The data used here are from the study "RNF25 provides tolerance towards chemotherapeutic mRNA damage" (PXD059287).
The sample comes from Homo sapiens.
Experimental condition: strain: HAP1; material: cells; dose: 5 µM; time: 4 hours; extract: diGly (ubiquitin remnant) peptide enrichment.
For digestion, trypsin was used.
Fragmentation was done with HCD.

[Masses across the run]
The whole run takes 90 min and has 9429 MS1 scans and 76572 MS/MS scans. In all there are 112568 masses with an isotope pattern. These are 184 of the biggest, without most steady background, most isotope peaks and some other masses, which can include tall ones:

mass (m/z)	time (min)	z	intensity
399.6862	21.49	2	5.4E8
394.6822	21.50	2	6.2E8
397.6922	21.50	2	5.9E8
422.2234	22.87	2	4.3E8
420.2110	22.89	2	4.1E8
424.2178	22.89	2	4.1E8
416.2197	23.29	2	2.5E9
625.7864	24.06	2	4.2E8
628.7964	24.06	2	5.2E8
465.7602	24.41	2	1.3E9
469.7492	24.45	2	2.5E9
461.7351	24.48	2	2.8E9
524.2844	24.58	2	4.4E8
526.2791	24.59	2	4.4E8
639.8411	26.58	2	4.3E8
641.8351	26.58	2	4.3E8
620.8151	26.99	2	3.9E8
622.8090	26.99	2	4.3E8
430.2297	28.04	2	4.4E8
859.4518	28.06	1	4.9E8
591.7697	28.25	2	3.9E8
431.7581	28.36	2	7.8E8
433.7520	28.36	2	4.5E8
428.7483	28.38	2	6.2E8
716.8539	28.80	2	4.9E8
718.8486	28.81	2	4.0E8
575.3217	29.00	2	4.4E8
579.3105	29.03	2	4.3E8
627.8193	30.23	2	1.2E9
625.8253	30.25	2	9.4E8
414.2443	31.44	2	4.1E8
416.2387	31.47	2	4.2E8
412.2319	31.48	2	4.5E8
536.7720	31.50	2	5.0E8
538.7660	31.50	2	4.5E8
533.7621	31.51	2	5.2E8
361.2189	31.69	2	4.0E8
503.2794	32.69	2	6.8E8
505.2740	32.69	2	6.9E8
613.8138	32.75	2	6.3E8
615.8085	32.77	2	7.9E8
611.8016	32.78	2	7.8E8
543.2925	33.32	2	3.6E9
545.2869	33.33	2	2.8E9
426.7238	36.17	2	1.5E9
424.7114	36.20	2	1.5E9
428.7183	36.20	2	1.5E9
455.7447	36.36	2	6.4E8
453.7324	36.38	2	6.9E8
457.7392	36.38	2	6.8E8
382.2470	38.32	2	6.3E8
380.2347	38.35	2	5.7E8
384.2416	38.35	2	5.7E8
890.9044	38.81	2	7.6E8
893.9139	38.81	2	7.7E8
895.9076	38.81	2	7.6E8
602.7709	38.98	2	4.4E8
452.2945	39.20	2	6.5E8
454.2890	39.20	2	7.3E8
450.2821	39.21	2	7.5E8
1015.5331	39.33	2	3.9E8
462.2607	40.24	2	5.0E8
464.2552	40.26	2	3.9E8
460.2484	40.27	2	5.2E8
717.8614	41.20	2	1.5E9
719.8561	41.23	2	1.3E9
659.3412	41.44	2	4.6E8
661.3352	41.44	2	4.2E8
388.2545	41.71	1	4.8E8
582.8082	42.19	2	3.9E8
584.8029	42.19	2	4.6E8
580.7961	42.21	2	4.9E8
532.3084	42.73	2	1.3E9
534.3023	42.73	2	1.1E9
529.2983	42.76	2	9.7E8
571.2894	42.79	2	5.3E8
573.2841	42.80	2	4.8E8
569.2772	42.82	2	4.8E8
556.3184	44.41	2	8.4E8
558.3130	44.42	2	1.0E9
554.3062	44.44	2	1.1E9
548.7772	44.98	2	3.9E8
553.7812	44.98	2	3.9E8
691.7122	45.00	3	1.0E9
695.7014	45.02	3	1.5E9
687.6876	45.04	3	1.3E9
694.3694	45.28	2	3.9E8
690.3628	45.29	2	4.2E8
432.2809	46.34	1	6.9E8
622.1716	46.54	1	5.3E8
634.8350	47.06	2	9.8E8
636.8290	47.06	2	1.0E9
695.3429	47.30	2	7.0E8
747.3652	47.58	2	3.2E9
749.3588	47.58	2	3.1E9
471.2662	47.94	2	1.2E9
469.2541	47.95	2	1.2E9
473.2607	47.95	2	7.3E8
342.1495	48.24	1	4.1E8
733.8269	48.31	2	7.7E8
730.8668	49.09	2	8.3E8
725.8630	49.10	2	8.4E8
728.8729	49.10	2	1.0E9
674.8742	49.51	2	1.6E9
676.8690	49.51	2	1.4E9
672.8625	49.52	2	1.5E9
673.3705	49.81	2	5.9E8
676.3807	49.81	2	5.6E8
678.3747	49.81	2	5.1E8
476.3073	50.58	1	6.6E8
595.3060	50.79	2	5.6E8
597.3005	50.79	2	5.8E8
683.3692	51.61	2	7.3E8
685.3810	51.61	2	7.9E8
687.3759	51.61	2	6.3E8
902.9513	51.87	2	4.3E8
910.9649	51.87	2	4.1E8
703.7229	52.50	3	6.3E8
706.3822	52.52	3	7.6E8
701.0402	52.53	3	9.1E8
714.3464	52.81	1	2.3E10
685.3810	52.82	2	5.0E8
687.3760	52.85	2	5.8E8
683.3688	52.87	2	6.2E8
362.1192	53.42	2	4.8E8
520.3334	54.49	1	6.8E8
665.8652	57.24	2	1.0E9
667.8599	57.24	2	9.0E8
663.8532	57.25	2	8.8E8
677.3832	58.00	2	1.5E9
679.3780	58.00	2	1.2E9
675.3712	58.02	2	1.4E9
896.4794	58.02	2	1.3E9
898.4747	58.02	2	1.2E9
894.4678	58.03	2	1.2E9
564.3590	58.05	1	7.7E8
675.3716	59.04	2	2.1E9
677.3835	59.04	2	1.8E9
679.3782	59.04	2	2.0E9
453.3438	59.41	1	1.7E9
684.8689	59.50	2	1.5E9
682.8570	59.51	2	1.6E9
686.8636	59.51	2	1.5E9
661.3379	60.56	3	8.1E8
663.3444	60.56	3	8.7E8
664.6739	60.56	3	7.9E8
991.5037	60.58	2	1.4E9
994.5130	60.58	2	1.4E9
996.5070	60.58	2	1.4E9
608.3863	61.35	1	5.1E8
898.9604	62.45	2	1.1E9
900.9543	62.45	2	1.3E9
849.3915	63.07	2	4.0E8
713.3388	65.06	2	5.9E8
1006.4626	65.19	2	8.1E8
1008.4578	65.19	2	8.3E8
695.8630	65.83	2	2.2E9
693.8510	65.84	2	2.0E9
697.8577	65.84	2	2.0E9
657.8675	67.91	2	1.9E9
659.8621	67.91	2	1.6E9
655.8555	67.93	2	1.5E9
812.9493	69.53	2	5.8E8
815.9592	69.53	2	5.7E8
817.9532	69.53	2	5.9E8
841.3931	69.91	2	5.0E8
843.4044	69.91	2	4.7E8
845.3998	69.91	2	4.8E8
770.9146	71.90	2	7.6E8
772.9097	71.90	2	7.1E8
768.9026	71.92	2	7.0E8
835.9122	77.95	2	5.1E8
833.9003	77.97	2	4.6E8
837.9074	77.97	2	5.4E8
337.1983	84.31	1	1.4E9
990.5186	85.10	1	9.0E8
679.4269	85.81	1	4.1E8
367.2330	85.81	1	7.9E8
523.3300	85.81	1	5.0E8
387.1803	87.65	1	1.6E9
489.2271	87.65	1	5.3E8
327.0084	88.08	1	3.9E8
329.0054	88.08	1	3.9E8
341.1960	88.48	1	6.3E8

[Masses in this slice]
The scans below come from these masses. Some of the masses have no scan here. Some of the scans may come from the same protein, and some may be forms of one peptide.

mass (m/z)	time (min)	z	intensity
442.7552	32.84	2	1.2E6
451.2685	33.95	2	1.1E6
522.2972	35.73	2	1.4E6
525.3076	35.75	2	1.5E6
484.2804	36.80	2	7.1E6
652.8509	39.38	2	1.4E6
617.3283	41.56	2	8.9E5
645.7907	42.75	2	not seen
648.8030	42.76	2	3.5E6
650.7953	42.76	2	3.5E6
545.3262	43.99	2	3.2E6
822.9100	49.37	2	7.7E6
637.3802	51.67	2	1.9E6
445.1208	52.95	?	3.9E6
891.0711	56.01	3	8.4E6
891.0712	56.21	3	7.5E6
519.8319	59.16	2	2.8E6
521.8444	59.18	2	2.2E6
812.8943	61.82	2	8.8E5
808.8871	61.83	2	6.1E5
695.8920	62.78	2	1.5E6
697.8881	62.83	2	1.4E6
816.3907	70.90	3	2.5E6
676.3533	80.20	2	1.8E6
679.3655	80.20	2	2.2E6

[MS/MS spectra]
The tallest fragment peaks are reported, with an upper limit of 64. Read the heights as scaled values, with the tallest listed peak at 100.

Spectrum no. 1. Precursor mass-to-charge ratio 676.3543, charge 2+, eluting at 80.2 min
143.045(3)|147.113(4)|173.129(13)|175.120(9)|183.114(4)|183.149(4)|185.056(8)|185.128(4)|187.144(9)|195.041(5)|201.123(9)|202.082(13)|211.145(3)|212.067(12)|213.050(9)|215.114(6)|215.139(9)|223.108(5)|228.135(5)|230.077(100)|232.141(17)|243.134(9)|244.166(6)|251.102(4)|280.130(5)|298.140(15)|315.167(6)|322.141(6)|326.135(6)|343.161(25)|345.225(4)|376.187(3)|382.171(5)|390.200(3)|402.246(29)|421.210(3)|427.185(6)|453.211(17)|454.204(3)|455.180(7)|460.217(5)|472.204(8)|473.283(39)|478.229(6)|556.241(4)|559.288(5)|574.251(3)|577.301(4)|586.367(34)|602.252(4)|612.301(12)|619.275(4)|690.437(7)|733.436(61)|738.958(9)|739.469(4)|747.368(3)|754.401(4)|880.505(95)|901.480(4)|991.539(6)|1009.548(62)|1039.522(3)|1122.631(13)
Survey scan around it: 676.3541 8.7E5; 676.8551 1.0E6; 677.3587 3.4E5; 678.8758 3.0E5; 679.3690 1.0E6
Proposed peptide: DNLEFFLAGIGR
Estimated confidence: 0.99
Source protein: Fatty acid synthase (FASN, P49327)
Matched peaks: 175.12 y1, 232.14 y2, 345.23 y3, 402.25 y4, 473.28 y5, 586.37 y6, 733.44 y7, 880.51 y8, 1009.55 y9, 1122.63 y10, 230.08 b2, 343.16 b3, 472.20 b4, 619.28 b5, 215.11 y2-NH3, 991.54 y9-H2O, 212.07 b2-H2O, 213.05 b2-NH3, 326.14 b3-NH3, 455.18 b4-NH3, 602.25 b5-NH3, 202.08 a2, 315.17 a3, 185.13 internal LA, 215.14 internal LE-CO, 228.14 internal NL, 243.13 internal LE, 390.20 internal LEF

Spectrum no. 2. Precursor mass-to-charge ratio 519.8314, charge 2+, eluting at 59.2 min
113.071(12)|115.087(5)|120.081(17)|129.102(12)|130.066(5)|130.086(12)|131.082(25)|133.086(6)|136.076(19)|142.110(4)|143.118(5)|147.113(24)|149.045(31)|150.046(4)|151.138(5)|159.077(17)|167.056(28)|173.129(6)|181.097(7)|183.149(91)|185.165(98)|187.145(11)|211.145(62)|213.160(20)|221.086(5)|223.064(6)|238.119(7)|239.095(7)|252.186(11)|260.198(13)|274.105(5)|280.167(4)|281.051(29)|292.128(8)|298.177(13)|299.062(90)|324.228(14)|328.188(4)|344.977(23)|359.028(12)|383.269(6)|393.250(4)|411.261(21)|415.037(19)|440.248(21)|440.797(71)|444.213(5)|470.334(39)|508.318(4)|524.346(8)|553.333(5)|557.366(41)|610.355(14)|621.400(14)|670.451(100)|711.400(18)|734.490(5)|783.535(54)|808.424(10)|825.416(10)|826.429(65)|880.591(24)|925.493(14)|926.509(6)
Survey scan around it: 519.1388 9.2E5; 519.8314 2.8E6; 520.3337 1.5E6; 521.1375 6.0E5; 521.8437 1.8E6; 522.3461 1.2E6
Proposed peptide: GTPLISPLIK
Estimated confidence: 0.99
Source protein: Fatty acid synthase (FASN, P49327)
Matched peaks: 147.11 y1, 260.20 y2, 470.33 y4, 557.37 y5, 670.45 y6, 783.54 y7, 880.59 y8, 440.80 y8²⁺, 159.08 b2, 129.10 y1-H2O, 130.09 y1-NH3, 383.27 y7-H2O²⁺, 238.12 b3-H2O, 131.08 a2, 280.17 internal ISP-H2O, 298.18 internal ISP, 324.23 internal PLI, 411.26 internal PLIS, 508.32 internal PLISP, 621.40 internal PLISPL

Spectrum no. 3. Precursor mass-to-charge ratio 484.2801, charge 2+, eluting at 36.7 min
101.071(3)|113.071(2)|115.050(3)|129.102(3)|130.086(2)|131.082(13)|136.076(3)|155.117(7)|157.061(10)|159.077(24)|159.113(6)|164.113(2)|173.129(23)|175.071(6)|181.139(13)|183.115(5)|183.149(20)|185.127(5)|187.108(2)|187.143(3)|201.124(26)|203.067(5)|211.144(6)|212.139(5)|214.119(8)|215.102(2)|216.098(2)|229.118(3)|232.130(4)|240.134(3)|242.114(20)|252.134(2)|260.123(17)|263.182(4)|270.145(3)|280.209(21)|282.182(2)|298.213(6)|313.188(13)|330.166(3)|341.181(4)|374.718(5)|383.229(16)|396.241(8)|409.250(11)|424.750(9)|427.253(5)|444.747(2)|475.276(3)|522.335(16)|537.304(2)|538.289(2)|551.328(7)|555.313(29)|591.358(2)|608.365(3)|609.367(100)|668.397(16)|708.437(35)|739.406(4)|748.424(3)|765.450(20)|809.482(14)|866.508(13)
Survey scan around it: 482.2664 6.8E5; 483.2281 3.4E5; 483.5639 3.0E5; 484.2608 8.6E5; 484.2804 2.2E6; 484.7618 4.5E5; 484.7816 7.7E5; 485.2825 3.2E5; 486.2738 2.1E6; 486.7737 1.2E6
Proposed peptide: TGTVSLEVR[Label:13C(6)]
Estimated confidence: 0.99
Source protein: Fatty acid synthase (FASN, P49327)
Matched peaks: 181.14 y1, 280.21 y2, 409.25 y3, 522.34 y4, 609.37 y5, 708.44 y6, 809.48 y7, 866.51 y8, 159.08 b2, 260.12 b3, 164.11 y1-NH3, 263.18 y2-NH3, 591.36 y5-H2O, 396.24 y7-H2O²⁺, 424.75 y8-H2O²⁺, 242.11 b3-H2O, 341.18 b4-H2O, 131.08 a2, 232.13 a3, 475.28 p-H2O²⁺, 159.11 internal VS-CO, 173.13 internal TV-CO, 183.12 internal TV-H2O, 187.11 internal VS, 201.12 internal TV, 229.12 internal EV, 330.17 internal SLE

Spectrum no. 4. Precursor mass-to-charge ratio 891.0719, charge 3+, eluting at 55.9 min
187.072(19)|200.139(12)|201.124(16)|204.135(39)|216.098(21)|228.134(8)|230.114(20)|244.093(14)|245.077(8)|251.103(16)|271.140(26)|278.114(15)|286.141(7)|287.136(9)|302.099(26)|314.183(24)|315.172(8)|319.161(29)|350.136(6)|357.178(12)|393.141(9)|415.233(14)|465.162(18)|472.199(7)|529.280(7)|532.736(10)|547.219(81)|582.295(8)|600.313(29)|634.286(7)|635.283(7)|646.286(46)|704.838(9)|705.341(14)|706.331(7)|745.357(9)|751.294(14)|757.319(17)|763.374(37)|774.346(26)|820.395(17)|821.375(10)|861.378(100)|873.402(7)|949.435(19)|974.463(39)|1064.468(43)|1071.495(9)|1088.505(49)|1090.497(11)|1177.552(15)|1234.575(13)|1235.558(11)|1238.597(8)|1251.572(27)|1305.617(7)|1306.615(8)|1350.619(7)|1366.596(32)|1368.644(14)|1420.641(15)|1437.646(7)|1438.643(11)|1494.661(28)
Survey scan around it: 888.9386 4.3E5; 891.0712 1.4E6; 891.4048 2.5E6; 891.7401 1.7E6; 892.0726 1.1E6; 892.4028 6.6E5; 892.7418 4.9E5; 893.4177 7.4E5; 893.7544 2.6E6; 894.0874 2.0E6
Proposed peptide: AK[+114.0429]TGGAYGEDLGADYNLSQVC[+125.0477]DGK
Estimated confidence: 0.90
Source protein: Fatty acid synthase (FASN, P49327)
Matched peaks: 204.14 y2, 319.16 y3, 547.22 y4, 646.29 y5, 774.35 y6, 861.38 y7, 974.46 y8, 1088.51 y9, 1251.57 y10, 1366.60 y11, 1437.65 y12, 1494.66 y13, 314.18 b2, 415.23 b3, 529.28 b5, 600.31 b6, 763.37 b7, 820.40 b8, 949.44 b9, 1064.47 b10, 532.74 b10²⁺, 1177.55 b11, 1234.58 b12, 1305.62 b13, 1420.64 b14, 757.32 y6-NH3, 582.30 b6-H2O, 745.36 b7-H2O, 187.07 internal GE, 200.14 internal NL-CO, 201.12 internal LS, 216.10 internal SQ, 228.13 internal NL, 244.09 internal GAD, 245.08 internal ED, 278.11 internal YN, 286.14 internal DLG, 287.14 internal TGGA, 302.10 internal GED, 350.14 internal YGE, 357.18 internal DLGA, 393.14 internal DYN, 465.16 internal YGED, 1306.62 b13 M+1, 1438.64 y12 M+1

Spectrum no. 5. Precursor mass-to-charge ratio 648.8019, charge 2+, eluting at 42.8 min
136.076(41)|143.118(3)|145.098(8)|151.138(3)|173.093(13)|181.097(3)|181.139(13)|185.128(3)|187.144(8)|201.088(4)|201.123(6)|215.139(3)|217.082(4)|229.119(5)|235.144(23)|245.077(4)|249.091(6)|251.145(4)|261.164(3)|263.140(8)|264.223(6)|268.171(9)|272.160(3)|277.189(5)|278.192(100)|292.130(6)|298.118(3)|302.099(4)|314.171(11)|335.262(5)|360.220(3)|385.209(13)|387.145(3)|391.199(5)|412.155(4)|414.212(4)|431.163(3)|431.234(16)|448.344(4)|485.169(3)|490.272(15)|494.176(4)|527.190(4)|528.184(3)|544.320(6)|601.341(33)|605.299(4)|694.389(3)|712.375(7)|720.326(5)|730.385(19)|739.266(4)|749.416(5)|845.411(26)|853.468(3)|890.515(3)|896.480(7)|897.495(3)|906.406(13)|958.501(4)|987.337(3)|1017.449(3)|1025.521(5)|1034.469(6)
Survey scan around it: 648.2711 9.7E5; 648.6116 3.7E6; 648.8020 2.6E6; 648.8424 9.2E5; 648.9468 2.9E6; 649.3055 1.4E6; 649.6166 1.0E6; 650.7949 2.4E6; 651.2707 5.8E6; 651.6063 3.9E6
Proposed peptide: VYQWDDPDPR[Label:13C(6)]
Estimated confidence: 0.99
Source protein: Fatty acid synthase (FASN, P49327)
Matched peaks: 181.14 y1, 278.19 y2, 490.27 y4, 605.30 y5, 720.33 y6, 906.41 y7, 1034.47 y8, 263.14 b2, 391.20 b3, 261.16 y2-NH3, 235.14 a2, 292.13 internal YQ, 136.08 immonium Y

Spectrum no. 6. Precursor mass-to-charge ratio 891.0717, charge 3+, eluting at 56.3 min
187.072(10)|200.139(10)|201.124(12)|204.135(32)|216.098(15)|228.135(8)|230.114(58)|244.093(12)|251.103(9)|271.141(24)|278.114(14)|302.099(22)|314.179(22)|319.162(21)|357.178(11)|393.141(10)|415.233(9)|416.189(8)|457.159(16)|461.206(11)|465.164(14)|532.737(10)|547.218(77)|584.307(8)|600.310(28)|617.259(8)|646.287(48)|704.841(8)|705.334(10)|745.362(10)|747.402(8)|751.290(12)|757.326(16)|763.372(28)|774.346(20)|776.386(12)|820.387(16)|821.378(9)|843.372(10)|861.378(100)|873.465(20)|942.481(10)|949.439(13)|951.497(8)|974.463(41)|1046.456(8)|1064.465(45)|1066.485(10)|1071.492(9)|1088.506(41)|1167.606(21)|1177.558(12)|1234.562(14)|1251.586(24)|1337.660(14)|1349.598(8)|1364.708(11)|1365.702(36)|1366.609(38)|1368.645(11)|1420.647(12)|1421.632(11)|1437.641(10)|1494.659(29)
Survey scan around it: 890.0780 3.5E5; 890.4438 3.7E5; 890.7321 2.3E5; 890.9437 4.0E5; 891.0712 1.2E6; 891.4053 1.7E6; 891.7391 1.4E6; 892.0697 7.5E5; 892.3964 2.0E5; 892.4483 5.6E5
The same precursor as scan 4 and at about the same time. Shared peaks include that scan's y5, y6, y7, y8, y9, y11, y12 and y13.
Proposed peptide: AK[+114.0429]TGGAYGEDLGADYNLSQVC[+125.0477]DGK
Estimated confidence: 0.90
Source protein: Fatty acid synthase (FASN, P49327)
Matched peaks: 204.14 y2, 319.16 y3, 547.22 y4, 646.29 y5, 774.35 y6, 861.38 y7, 974.46 y8, 1088.51 y9, 1366.61 y11, 1437.64 y12, 1494.66 y13, 314.18 b2, 415.23 b3, 600.31 b6, 763.37 b7, 820.39 b8, 949.44 b9, 1064.47 b10, 532.74 b10²⁺, 1177.56 b11, 1234.56 b12, 1420.65 b14, 757.33 y6-NH3, 843.37 y7-H2O, 1071.49 y9-NH3, 745.36 b7-H2O, 1046.46 b10-H2O, 187.07 internal GE, 200.14 internal NL-CO, 201.12 internal LS, 216.10 internal SQ, 228.14 internal NL, 244.09 internal GAD, 278.11 internal YN, 302.10 internal GED, 357.18 internal DLGA, 393.14 internal DYN, 465.16 internal YGED

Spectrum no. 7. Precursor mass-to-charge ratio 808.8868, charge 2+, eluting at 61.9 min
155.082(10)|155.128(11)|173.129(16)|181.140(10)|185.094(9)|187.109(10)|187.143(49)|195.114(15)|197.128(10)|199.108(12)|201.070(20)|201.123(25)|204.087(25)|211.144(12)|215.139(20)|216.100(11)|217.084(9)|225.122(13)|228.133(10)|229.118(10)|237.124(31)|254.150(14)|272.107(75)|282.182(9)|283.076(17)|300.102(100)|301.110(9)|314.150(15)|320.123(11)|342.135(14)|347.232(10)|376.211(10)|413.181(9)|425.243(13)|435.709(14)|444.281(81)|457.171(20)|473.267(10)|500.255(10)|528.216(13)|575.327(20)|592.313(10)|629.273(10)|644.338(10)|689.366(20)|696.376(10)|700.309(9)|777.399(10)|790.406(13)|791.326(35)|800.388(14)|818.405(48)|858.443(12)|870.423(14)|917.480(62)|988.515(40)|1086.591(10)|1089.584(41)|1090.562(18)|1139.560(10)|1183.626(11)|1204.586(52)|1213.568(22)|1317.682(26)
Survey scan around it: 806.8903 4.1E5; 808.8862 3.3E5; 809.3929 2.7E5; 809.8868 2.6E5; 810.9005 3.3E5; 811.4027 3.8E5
Proposed peptide: AC[+125.0477]LDTAVENMPSLK
Estimated confidence: 0.90
Source protein: Fatty acid synthase (FASN, P49327)
Matched peaks: 347.23 y3, 444.28 y4, 575.33 y5, 689.37 y6, 818.41 y7, 917.48 y8, 988.52 y9, 1204.59 y11, 1317.68 y12, 300.10 b2, 413.18 b3, 528.22 b4, 700.31 b6, 272.11 a2, 800.39 p-NH3²⁺, 173.13 internal SL-CO, 185.09 internal PS, 201.12 internal SL, 217.08 internal DT, 229.12 internal LD

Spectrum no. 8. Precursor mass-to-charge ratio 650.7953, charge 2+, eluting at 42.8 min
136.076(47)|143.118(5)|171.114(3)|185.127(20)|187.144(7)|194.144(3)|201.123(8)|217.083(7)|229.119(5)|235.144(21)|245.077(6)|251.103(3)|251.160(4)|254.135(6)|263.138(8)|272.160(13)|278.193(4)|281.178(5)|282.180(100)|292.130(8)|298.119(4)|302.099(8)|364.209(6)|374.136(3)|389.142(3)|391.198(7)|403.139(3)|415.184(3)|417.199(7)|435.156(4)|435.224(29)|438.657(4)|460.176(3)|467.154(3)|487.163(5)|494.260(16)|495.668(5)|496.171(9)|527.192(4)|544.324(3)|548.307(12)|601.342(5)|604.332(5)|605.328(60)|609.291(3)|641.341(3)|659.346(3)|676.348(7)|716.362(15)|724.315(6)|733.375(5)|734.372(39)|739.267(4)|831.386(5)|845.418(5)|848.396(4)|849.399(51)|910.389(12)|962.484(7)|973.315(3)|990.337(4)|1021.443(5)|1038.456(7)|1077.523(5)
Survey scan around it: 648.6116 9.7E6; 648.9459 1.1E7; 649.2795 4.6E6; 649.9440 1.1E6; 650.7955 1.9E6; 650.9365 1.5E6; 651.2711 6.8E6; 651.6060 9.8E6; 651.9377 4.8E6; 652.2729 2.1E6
Relative to scan 5, this peptide measures about 3.99 Da heavier. The peaks in common include that scan's b2 and b3. Shifted by that mass: scan 5's y1 to 185.13, y2 to 282.18, y4 to 494.26, y5 to 609.29, y6 to 724.32.
Proposed peptide: VYQWDDPDPR[Label:13C(6)15N(4)]
Estimated confidence: 0.99
Source protein: Fatty acid synthase (FASN, P49327)
Matched peaks: 185.13 y1, 282.18 y2, 494.26 y4, 609.29 y5, 724.32 y6, 910.39 y7, 1038.46 y8, 263.14 b2, 391.20 b3, 235.14 a2, 136.08 immonium Y

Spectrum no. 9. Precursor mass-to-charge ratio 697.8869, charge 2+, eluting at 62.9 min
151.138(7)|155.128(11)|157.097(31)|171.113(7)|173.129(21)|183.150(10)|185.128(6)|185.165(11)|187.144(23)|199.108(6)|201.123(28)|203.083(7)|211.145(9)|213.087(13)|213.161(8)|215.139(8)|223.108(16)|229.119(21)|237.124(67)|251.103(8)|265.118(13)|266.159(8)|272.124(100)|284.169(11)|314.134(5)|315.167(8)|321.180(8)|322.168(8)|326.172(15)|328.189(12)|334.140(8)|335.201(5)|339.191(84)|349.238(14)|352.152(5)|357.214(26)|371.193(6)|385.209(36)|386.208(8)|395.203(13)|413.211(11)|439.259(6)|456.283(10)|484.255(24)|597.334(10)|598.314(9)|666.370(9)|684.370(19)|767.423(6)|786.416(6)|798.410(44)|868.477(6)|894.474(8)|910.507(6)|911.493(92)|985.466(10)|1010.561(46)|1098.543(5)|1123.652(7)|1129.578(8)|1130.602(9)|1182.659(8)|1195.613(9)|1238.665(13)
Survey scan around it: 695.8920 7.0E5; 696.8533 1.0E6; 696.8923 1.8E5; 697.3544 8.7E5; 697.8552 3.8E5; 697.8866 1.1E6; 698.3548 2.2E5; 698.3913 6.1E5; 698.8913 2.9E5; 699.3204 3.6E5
Proposed peptide: GVDLVLNSLAEEK[Label:13C(6)15N(2)]
Estimated confidence: 0.99
Source protein: Fatty acid synthase (FASN, P49327)
Matched peaks: 155.13 y1, 284.17 y2, 413.21 y3, 484.26 y4, 597.33 y5, 684.37 y6, 798.41 y7, 911.49 y8, 1010.56 y9, 1123.65 y10, 1238.67 y11, 157.10 b2, 272.12 b3, 385.21 b4, 266.16 y2-H2O, 395.20 y3-H2O, 894.47 y8-NH3, 357.21 a4, 173.13 internal SL-CO, 185.13 internal LA, 185.17 internal LV-CO, 201.12 internal SL, 213.16 internal LV, 229.12 internal DL, 315.17 internal LNS, 328.19 internal VDL

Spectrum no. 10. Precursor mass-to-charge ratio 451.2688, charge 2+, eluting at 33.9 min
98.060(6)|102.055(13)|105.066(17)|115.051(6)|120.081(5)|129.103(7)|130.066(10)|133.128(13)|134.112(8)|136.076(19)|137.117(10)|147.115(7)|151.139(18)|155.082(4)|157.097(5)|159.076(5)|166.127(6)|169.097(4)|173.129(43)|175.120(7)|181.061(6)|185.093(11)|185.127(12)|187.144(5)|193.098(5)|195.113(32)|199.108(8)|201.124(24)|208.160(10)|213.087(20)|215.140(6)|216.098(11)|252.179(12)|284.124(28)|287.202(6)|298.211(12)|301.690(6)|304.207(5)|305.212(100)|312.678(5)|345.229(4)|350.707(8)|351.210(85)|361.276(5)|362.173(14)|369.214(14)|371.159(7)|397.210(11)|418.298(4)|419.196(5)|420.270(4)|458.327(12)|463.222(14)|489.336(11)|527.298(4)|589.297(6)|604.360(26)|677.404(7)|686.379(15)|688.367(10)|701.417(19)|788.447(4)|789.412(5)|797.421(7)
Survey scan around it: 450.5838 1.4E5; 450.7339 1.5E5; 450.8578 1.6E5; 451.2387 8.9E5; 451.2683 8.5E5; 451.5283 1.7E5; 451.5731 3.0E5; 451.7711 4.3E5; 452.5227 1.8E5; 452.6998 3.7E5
Proposed peptide: LSPDAIPGK[Label:2H(4)]
Estimated confidence: 0.99
Source protein: Fatty acid synthase (FASN, P49327)
Matched peaks: 151.14 y1, 208.16 y2, 305.21 y3, 418.30 y4, 489.34 y5, 604.36 y6, 701.42 y7, 351.21 y7²⁺, 788.45 y8, 201.12 b2, 133.13 y1-H2O, 134.11 y1-NH3, 287.20 y3-H2O, 173.13 a2, 155.08 internal PG, 157.10 internal SP-CO, 185.09 internal SP, 213.09 internal PD, 284.12 internal PDA, 371.16 internal SPDA, 397.21 internal PDAI

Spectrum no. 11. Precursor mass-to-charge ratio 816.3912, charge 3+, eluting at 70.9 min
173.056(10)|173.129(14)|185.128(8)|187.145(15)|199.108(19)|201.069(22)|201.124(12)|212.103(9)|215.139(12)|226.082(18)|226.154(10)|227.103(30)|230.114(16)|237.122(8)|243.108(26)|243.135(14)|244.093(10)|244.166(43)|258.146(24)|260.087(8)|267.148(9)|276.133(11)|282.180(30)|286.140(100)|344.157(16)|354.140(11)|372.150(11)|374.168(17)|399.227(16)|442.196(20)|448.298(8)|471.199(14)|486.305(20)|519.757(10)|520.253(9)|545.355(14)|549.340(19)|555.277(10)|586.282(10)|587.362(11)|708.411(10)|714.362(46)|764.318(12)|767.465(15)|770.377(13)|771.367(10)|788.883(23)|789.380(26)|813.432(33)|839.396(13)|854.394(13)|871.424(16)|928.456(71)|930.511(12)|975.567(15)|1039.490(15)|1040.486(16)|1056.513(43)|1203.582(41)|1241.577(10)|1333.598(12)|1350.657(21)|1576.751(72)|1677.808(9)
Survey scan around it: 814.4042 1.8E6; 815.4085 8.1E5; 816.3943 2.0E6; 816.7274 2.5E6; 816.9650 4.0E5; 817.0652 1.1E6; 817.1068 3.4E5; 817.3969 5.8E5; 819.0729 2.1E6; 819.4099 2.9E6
Proposed peptide: DGLLENQTPEFFQDVC[+125.0477]K[+114.0429]PK
Estimated confidence: 0.90
Source protein: Fatty acid synthase (FASN, P49327)
Matched peaks: 244.17 y2, 486.31 y3, 714.36 y4, 813.43 y5, 928.46 y6, 1056.51 y7, 1203.58 y8, 1350.66 y9, 1576.75 y11, 788.88 y11²⁺, 1677.81 y12, 839.40 y12²⁺, 173.06 b2, 286.14 b3, 399.23 b4, 770.38 b7, 871.42 b8, 226.15 y2-H2O, 1039.49 y7-NH3, 519.76 y7-H2O²⁺, 520.25 y7-NH3²⁺, 854.39 b8-NH3, 258.15 a3, 199.11 internal TP, 212.10 internal QT-H2O, 215.14 internal LE-CO, 226.08 internal EN-H2O, 227.10 internal PE, 230.11 internal QT, 243.11 internal NQ, 243.14 internal LE, 244.09 internal EN, 276.13 internal FQ, 344.16 internal NQT, 354.14 internal ENQ-H2O, 372.15 internal ENQ, 789.38 y11²⁺ M+1, 1040.49 y7-NH3 M+1

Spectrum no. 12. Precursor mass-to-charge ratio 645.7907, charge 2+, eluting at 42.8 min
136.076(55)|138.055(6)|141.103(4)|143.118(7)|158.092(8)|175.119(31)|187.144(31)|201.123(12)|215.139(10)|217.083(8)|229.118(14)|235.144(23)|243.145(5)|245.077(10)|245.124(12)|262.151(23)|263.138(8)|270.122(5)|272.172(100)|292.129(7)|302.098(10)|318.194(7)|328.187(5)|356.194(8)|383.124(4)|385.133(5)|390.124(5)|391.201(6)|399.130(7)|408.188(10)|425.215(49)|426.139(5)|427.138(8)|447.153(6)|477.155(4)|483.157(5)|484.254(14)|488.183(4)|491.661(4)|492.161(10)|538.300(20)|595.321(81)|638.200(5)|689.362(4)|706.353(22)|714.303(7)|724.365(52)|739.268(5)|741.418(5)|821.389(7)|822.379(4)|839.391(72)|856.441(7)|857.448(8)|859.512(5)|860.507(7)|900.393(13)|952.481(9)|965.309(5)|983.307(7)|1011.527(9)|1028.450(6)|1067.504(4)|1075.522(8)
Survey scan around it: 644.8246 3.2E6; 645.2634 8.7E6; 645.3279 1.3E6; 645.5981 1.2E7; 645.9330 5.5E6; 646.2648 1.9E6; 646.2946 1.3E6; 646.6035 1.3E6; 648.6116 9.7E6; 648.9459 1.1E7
Against scan 5, the neutral mass is about 6.02 Da lighter. Shared peaks include scan 5's b2 and b3. Shifted by that mass: that scan's y1 to 175.12, y2 to 272.17, y4 to 484.25, y6 to 714.30, y7 to 900.39.
Proposed peptide: VYQWDDPDPR
Estimated confidence: 0.99
Source protein: Fatty acid synthase (FASN, P49327)
Matched peaks: 175.12 y1, 272.17 y2, 484.25 y4, 714.30 y6, 900.39 y7, 1028.45 y8, 263.14 b2, 391.20 b3, 158.09 y1-NH3, 245.12 b2-H2O, 235.14 a2, 136.08 immonium Y

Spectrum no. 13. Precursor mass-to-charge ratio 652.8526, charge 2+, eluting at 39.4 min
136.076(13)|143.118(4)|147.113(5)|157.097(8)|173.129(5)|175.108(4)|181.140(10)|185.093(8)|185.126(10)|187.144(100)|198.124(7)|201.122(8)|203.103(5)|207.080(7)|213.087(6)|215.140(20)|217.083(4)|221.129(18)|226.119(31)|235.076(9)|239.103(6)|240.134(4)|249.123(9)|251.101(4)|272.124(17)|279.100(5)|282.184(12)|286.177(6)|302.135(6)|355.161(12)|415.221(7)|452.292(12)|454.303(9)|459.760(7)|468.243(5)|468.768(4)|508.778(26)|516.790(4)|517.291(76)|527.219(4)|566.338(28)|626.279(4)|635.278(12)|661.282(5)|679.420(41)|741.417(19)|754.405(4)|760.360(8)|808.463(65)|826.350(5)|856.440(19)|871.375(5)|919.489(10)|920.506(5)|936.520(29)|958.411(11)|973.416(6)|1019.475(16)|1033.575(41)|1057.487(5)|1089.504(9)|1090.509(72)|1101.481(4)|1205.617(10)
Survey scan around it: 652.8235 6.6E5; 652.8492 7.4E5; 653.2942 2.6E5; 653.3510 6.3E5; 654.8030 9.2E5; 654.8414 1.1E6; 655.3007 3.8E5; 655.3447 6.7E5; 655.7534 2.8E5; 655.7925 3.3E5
Proposed peptide: VGDPQELNGITR[Label:13C(6)]
Estimated confidence: 0.99
Source protein: Fatty acid synthase (FASN, P49327)
Matched peaks: 181.14 y1, 282.18 y2, 452.29 y4, 566.34 y5, 679.42 y6, 808.46 y7, 936.52 y8, 468.77 y8²⁺, 1033.58 y9, 517.29 y9²⁺, 1205.62 y11, 157.10 b2, 272.12 b3, 626.28 b6, 919.49 y8-NH3, 459.76 y8-H2O²⁺, 508.78 y9-NH3²⁺, 185.09 internal DP-CO, 187.14 internal IT-CO, 198.12 internal PQ-CO, 213.09 internal DP, 215.14 internal IT, 226.12 internal PQ, 355.16 internal PQE, 468.24 internal PQEL

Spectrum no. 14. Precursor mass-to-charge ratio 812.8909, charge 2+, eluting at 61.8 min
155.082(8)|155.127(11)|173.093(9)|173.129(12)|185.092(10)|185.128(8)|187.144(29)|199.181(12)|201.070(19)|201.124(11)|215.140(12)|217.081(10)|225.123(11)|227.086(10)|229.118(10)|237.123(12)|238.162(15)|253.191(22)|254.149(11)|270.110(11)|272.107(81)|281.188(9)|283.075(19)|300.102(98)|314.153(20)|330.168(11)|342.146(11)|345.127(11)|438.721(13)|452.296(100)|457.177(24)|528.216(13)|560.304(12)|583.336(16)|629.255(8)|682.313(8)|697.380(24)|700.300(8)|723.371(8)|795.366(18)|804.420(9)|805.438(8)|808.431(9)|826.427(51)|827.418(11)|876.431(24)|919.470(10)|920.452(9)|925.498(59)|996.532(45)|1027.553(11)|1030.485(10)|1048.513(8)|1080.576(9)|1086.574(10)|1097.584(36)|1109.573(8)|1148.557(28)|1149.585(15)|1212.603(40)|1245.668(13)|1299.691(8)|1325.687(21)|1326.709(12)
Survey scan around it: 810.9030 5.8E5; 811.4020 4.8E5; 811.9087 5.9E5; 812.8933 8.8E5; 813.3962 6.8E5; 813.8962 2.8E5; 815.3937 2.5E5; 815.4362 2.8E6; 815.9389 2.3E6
Against scan 7, the neutral mass is about 8.01 Da heavier. The peaks in common include scan 7's b2, b4 and b6. Shifted by that mass: that scan's y4 to 452.30, y5 to 583.34, y6 to 697.38, y7 to 826.43, y8 to 925.50.
Proposed peptide: AC[+125.0477]LDTAVENMPSLK[+8.0142]
Estimated confidence: 0.90
Source protein: Fatty acid synthase (FASN, P49327)
Matched peaks: 155.13 y1, 452.30 y4, 583.34 y5, 697.38 y6, 826.43 y7, 925.50 y8, 996.53 y9, 1097.58 y10, 1212.60 y11, 1325.69 y12, 300.10 b2, 528.22 b4, 629.26 b5, 700.30 b6, 272.11 a2, 155.08 internal TA-H2O, 173.09 internal TA, 173.13 internal SL-CO, 185.09 internal PS, 201.12 internal SL, 217.08 internal DT, 229.12 internal LD, 314.15 internal C[+125.0477]L-CO, 330.17 internal LDT, 342.15 internal C[+125.0477]L, 457.18 internal C[+125.0477]LD

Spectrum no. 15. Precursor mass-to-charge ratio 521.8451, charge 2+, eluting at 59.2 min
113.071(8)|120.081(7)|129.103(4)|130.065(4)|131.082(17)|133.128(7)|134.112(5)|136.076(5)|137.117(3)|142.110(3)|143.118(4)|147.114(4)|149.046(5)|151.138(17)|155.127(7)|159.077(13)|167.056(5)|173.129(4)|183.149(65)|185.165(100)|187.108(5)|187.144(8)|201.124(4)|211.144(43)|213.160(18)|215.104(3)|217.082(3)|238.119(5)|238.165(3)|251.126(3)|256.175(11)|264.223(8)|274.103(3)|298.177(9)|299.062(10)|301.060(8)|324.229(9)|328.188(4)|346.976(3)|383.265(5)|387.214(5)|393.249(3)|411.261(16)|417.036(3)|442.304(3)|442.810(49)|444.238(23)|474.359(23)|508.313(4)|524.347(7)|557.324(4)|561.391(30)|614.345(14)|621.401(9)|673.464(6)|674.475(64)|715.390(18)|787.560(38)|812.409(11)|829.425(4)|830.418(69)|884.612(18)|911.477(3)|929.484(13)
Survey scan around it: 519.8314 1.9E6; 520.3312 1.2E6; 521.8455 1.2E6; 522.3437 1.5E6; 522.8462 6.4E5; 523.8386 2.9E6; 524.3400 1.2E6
Relative to scan 2, the neutral mass is about 4.03 Da heavier. The peaks in common include that scan's b2. Moved by the same mass: scan 2's y1 to 151.14, y2 to 264.22, y4 to 474.36, y5 to 561.39, y6 to 674.48.
Proposed peptide: GTPLISPLIK[Label:2H(4)]
Estimated confidence: 0.99
Source protein: Fatty acid synthase (FASN, P49327)
Matched peaks: 151.14 y1, 264.22 y2, 474.36 y4, 561.39 y5, 674.48 y6, 787.56 y7, 884.61 y8, 442.81 y8²⁺, 159.08 b2, 133.13 y1-H2O, 134.11 y1-NH3, 238.12 b3-H2O, 131.08 a2, 298.18 internal ISP, 324.23 internal PLI, 411.26 internal PLIS, 508.31 internal PLISP, 621.40 internal PLISPL

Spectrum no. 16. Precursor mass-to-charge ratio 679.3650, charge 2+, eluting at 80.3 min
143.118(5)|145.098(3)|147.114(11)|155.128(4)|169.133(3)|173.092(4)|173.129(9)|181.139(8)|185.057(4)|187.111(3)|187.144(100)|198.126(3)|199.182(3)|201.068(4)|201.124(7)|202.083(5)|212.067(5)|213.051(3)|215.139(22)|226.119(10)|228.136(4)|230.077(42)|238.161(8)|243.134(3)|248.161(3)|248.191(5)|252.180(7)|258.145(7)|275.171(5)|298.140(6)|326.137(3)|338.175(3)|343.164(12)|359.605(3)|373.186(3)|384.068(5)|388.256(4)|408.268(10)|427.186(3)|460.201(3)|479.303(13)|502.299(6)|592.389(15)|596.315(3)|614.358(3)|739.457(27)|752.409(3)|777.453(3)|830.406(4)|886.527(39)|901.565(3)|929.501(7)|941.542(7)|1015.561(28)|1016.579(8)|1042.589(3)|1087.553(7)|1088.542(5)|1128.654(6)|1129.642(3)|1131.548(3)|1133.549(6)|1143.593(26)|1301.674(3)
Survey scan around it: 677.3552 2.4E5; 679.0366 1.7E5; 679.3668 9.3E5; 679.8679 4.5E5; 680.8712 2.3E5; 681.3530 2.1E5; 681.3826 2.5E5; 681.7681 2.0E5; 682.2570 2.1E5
Relative to scan 1, the neutral mass is about 6.02 Da heavier. The peaks in common include that scan's b2 and b3. Shifted by that mass: scan 1's y1 to 181.14, y2 to 238.16, y4 to 408.27, y5 to 479.30, y6 to 592.39.
Proposed peptide: DNLEFFLAGIGR[Label:13C(6)]
Estimated confidence: 0.99
Source protein: Fatty acid synthase (FASN, P49327)
Matched peaks: 181.14 y1, 238.16 y2, 408.27 y4, 479.30 y5, 592.39 y6, 739.46 y7, 886.53 y8, 1015.56 y9, 1128.65 y10, 230.08 b2, 343.16 b3, 212.07 b2-H2O, 213.05 b2-NH3, 326.14 b3-NH3, 202.08 a2, 228.14 internal GIG

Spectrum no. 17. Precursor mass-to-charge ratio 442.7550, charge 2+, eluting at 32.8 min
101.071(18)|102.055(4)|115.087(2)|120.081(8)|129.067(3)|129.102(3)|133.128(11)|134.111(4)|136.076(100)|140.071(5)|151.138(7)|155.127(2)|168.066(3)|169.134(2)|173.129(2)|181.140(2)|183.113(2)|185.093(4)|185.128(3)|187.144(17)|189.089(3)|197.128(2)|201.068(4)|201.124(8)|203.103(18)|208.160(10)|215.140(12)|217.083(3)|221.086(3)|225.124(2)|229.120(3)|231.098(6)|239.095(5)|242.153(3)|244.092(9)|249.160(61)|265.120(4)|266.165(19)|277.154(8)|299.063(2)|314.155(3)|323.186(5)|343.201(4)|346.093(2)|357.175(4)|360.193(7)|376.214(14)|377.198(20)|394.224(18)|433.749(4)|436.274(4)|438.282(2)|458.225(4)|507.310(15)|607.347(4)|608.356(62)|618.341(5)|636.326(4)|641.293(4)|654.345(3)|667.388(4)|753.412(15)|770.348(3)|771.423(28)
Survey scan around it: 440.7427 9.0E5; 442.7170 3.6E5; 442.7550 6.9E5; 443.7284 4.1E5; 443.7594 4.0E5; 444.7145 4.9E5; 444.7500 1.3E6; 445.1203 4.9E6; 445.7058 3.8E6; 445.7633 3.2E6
Proposed peptide: LYTLQDK[Label:2H(4)]
Estimated confidence: 0.99
Source protein: Fatty acid synthase (FASN, P49327)
Matched peaks: 151.14 y1, 266.17 y2, 394.22 y3, 507.31 y4, 608.36 y5, 771.42 y6, 277.15 b2, 133.13 y1-H2O, 134.11 y1-NH3, 376.21 y3-H2O, 377.20 y3-NH3, 753.41 y6-H2O, 360.19 b3-H2O, 249.16 a2, 433.75 p-H2O²⁺, 187.14 internal TL-CO, 197.13 internal TL-H2O, 215.14 internal TL, 244.09 internal QD, 265.12 internal YT, 343.20 internal TLQ, 357.18 internal LQD, 458.23 internal TLQD, 101.07 immonium Q, 136.08 immonium Y

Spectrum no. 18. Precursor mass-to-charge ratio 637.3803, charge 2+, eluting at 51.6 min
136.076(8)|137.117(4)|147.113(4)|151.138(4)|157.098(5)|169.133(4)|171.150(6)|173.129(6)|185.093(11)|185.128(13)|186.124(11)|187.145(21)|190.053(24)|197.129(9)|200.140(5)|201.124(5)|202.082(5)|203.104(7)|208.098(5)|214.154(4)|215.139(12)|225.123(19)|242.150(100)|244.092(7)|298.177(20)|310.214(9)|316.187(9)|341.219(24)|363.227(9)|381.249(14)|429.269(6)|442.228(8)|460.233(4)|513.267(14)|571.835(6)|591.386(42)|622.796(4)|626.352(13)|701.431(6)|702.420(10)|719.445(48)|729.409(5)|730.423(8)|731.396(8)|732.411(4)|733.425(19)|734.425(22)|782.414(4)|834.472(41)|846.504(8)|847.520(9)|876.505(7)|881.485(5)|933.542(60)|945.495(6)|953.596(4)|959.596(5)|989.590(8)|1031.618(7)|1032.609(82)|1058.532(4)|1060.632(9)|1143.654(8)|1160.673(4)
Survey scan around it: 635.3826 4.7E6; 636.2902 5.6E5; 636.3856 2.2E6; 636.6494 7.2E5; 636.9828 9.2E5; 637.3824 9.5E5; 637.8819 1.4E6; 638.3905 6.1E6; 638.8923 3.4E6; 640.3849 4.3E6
Proposed peptide: LQVVDQPLPVR[Label:13C(6)15N(4)]
Estimated confidence: 0.99
Source protein: Fatty acid synthase (FASN, P49327)
Matched peaks: 185.13 y1, 381.25 y3, 591.39 y5, 719.45 y6, 834.47 y7, 933.54 y8, 1032.61 y9, 1160.67 y10, 242.15 b2, 341.22 b3, 702.42 y6-NH3, 571.84 y10-H2O²⁺, 225.12 b2-NH3, 214.15 a2, 169.13 internal PV-CO, 197.13 internal PV, 244.09 internal DQ, 310.21 internal LPV, 442.23 internal QVVD

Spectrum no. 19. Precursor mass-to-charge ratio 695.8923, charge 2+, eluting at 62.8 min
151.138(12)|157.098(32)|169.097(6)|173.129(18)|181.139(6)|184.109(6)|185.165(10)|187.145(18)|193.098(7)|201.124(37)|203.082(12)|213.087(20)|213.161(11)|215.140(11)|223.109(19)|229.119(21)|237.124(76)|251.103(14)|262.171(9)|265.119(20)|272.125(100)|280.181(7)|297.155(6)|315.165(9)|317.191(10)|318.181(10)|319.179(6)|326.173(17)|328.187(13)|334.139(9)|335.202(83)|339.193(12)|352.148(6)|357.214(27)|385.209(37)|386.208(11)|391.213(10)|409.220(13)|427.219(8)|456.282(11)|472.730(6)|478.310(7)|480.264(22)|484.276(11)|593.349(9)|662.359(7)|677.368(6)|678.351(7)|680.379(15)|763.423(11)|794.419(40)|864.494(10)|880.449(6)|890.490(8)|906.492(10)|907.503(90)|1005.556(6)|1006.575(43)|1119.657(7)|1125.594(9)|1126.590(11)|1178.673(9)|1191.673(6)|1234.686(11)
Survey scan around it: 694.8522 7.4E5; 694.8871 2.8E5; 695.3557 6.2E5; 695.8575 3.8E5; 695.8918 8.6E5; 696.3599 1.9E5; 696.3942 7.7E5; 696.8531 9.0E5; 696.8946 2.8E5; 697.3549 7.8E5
Compared with scan 9, this peptide measures about 3.99 Da lighter. Recurring here: that scan's b2, b3 and b4. Shifted by that mass: that scan's y1 to 151.14, y2 to 280.18, y3 to 409.22, y4 to 480.26, y5 to 593.35.
Proposed peptide: GVDLVLNSLAEEK[Label:2H(4)]
Estimated confidence: 0.99
Source protein: Fatty acid synthase (FASN, P49327)
Matched peaks: 151.14 y1, 280.18 y2, 409.22 y3, 480.26 y4, 593.35 y5, 680.38 y6, 794.42 y7, 907.50 y8, 1006.58 y9, 1119.66 y10, 1234.69 y11, 157.10 b2, 272.13 b3, 385.21 b4, 484.28 b5, 262.17 y2-H2O, 391.21 y3-H2O, 357.21 a4, 456.28 a5, 173.13 internal SL-CO, 185.17 internal LV-CO, 201.12 internal SL, 213.16 internal LV, 229.12 internal DL, 297.16 internal LNS-H2O, 315.17 internal LNS, 328.19 internal VDL, 386.21 internal NSLA

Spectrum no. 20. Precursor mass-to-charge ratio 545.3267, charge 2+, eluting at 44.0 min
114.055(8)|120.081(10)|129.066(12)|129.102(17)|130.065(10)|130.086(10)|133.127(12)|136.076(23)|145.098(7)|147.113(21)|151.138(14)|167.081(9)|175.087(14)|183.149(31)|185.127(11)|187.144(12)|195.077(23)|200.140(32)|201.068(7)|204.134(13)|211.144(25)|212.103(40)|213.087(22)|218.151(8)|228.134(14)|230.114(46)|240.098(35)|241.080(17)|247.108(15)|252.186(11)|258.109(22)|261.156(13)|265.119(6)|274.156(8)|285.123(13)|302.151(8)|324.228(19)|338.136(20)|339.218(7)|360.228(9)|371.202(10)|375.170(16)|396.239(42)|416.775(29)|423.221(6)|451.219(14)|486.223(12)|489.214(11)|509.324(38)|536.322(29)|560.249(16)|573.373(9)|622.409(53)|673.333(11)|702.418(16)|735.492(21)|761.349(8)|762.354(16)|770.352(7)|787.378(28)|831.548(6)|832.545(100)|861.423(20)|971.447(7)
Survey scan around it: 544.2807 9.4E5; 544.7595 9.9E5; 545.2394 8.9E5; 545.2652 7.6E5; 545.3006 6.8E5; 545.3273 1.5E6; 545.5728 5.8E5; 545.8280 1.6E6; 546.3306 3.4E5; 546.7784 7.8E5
Proposed peptide: QEPLLIGSTK[Label:2H(4)]
Estimated confidence: 0.99
Source protein: Fatty acid synthase (FASN, P49327)
Matched peaks: 151.14 y1, 252.19 y2, 339.22 y3, 396.24 y4, 509.32 y5, 622.41 y6, 735.49 y7, 832.55 y8, 416.78 y8²⁺, 258.11 b2, 133.13 y1-H2O, 240.10 b2-H2O, 241.08 b2-NH3, 338.14 b3-NH3, 451.22 b4-NH3, 230.11 a2, 536.32 p-H2O²⁺, 183.15 internal PL-CO, 211.14 internal PL, 324.23 internal PLL

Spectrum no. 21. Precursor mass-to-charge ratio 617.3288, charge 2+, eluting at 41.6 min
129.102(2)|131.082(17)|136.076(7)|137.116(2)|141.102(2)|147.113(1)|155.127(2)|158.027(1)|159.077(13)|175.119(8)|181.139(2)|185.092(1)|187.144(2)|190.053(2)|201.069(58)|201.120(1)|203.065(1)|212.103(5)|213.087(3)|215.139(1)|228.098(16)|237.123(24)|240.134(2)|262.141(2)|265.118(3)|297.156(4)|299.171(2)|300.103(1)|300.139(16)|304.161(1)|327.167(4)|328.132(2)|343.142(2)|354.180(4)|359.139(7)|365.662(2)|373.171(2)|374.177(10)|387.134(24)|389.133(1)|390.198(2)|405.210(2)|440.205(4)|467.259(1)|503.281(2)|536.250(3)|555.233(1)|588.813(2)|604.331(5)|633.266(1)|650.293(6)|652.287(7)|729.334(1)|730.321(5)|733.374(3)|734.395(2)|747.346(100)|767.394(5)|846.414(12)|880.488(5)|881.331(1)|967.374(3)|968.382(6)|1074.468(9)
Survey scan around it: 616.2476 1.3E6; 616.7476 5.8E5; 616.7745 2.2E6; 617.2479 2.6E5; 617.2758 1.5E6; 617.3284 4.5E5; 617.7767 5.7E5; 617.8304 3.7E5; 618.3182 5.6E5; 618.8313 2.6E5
Proposed peptide: [Gln->pyro-Glu]-QK[GG]LYTLQDK
Estimated confidence: 0.90
Source protein: Fatty acid synthase (FASN, P49327)
Matched peaks: 147.11 y1, 262.14 y2, 390.20 y3, 503.28 y4, 604.33 y5, 767.39 y6, 880.49 y7, 354.18 b2, 467.26 b3, 129.10 y1-H2O, 373.17 y3-NH3, 136.08 immonium Y

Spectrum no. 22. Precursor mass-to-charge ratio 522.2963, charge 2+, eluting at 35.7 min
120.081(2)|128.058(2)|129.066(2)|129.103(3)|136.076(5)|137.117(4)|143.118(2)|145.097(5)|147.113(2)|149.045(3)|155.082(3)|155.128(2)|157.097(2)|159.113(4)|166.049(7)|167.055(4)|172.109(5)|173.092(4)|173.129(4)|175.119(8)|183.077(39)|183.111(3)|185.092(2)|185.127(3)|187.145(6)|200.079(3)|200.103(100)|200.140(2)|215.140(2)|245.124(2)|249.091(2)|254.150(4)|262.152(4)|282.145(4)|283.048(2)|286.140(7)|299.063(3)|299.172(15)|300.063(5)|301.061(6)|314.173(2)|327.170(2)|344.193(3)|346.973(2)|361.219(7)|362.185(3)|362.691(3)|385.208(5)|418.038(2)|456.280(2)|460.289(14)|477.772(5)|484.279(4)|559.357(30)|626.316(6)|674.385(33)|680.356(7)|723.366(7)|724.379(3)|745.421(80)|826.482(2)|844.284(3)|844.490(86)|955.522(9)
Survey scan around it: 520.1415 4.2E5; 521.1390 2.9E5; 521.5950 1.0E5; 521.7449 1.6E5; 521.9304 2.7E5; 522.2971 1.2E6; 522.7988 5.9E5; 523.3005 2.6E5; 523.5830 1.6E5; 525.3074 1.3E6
Proposed peptide: AQVADVVVSR
Estimated confidence: 0.99
Source protein: Fatty acid synthase (FASN, P49327)
Matched peaks: 175.12 y1, 262.15 y2, 361.22 y3, 460.29 y4, 559.36 y5, 674.39 y6, 745.42 y7, 844.49 y8, 200.10 b2, 299.17 b3, 245.12 y2-NH3, 344.19 y3-NH3, 826.48 y8-H2O, 955.52 y9-NH3, 477.77 y9-H2O²⁺, 183.08 b2-NH3, 282.15 b3-NH3, 172.11 a2, 286.14 internal VAD, 314.17 internal DVV, 385.21 internal VADV

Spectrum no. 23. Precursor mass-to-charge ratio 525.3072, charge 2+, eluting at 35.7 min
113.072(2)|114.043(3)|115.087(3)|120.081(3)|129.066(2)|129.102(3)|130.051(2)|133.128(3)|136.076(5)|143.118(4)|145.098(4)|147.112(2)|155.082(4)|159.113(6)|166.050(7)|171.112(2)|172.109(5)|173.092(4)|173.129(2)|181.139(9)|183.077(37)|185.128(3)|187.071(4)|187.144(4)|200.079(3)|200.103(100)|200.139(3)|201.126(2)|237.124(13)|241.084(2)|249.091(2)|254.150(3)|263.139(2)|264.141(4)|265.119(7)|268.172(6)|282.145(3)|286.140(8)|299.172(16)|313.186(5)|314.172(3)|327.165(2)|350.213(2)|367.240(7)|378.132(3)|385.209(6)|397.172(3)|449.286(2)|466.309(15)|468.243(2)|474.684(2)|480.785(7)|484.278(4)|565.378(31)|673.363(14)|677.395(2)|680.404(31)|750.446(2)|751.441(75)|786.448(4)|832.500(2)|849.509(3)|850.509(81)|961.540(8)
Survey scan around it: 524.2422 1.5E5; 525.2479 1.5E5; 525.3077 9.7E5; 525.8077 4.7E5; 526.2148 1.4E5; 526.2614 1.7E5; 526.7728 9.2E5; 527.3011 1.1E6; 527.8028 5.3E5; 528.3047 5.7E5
Against scan 22, the neutral mass is about 6.02 Da heavier. The peaks in common include scan 22's b2 and b3. Moved by the same mass: scan 22's y1 to 181.14, y2 to 268.17, y3 to 367.24, y4 to 466.31, y5 to 565.38.
Proposed peptide: AQVADVVVSR[Label:13C(6)]
Estimated confidence: 0.99
Source protein: Fatty acid synthase (FASN, P49327)
Matched peaks: 181.14 y1, 268.17 y2, 367.24 y3, 466.31 y4, 565.38 y5, 680.40 y6, 751.44 y7, 850.51 y8, 200.10 b2, 299.17 b3, 350.21 y3-NH3, 449.29 y4-NH3, 832.50 y8-H2O, 961.54 y9-NH3, 480.79 y9-H2O²⁺, 183.08 b2-NH3, 282.15 b3-NH3, 172.11 a2, 143.12 internal VA-CO, 171.11 internal VA, 187.07 internal AD, 286.14 internal VAD, 314.17 internal DVV, 385.21 internal VADV

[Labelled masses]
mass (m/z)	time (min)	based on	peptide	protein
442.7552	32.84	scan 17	LYTLQDK[Label:2H(4)]	FASN
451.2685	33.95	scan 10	LSPDAIPGK[Label:2H(4)]	FASN
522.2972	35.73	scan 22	AQVADVVVSR	FASN
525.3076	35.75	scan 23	AQVADVVVSR[Label:13C(6)]	FASN
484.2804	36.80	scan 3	TGTVSLEVR[Label:13C(6)]	FASN
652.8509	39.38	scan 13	VGDPQELNGITR[Label:13C(6)]	FASN
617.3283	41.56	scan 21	[Gln->pyro-Glu]-QK[GG]LYTLQDK	FASN
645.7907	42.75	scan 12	VYQWDDPDPR	FASN
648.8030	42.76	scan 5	VYQWDDPDPR[Label:13C(6)]	FASN
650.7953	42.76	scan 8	VYQWDDPDPR[Label:13C(6)15N(4)]	FASN
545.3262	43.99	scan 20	QEPLLIGSTK[Label:2H(4)]	FASN
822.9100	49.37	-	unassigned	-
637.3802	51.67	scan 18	LQVVDQPLPVR[Label:13C(6)15N(4)]	FASN
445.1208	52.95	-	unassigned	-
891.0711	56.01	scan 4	AK[+114.0429]TGGAYGEDLGADYNLSQVC[+125.0477]DGK	FASN
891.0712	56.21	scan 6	AK[+114.0429]TGGAYGEDLGADYNLSQVC[+125.0477]DGK	FASN
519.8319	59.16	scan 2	GTPLISPLIK	FASN
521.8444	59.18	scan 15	GTPLISPLIK[Label:2H(4)]	FASN
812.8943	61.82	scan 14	AC[+125.0477]LDTAVENMPSLK[+8.0142]	FASN
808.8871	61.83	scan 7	AC[+125.0477]LDTAVENMPSLK	FASN
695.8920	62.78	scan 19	GVDLVLNSLAEEK[Label:2H(4)]	FASN
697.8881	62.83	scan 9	GVDLVLNSLAEEK[Label:13C(6)15N(2)]	FASN
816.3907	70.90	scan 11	DGLLENQTPEFFQDVC[+125.0477]K[+114.0429]PK	FASN
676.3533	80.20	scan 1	DNLEFFLAGIGR	FASN
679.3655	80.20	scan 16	DNLEFFLAGIGR[Label:13C(6)]	FASN

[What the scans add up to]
- Scans 1, 2, 3, 4, 5, 6, 7, 8, 9, 10, 11, 12, 13, 14, 15, 16, 17, 18, 19, 20, 21, 22 and 23: 15 peptides of Fatty acid synthase (FASN, P49327). These scans cover residues 299-310, 317-326, 374-384, 791-802, 826-835, 928-936, 958-967, 1064-1082, 1226-1239, 1583-1591, 1740-1752, 1977-1995 and 2448-2471 of its 2511 residues.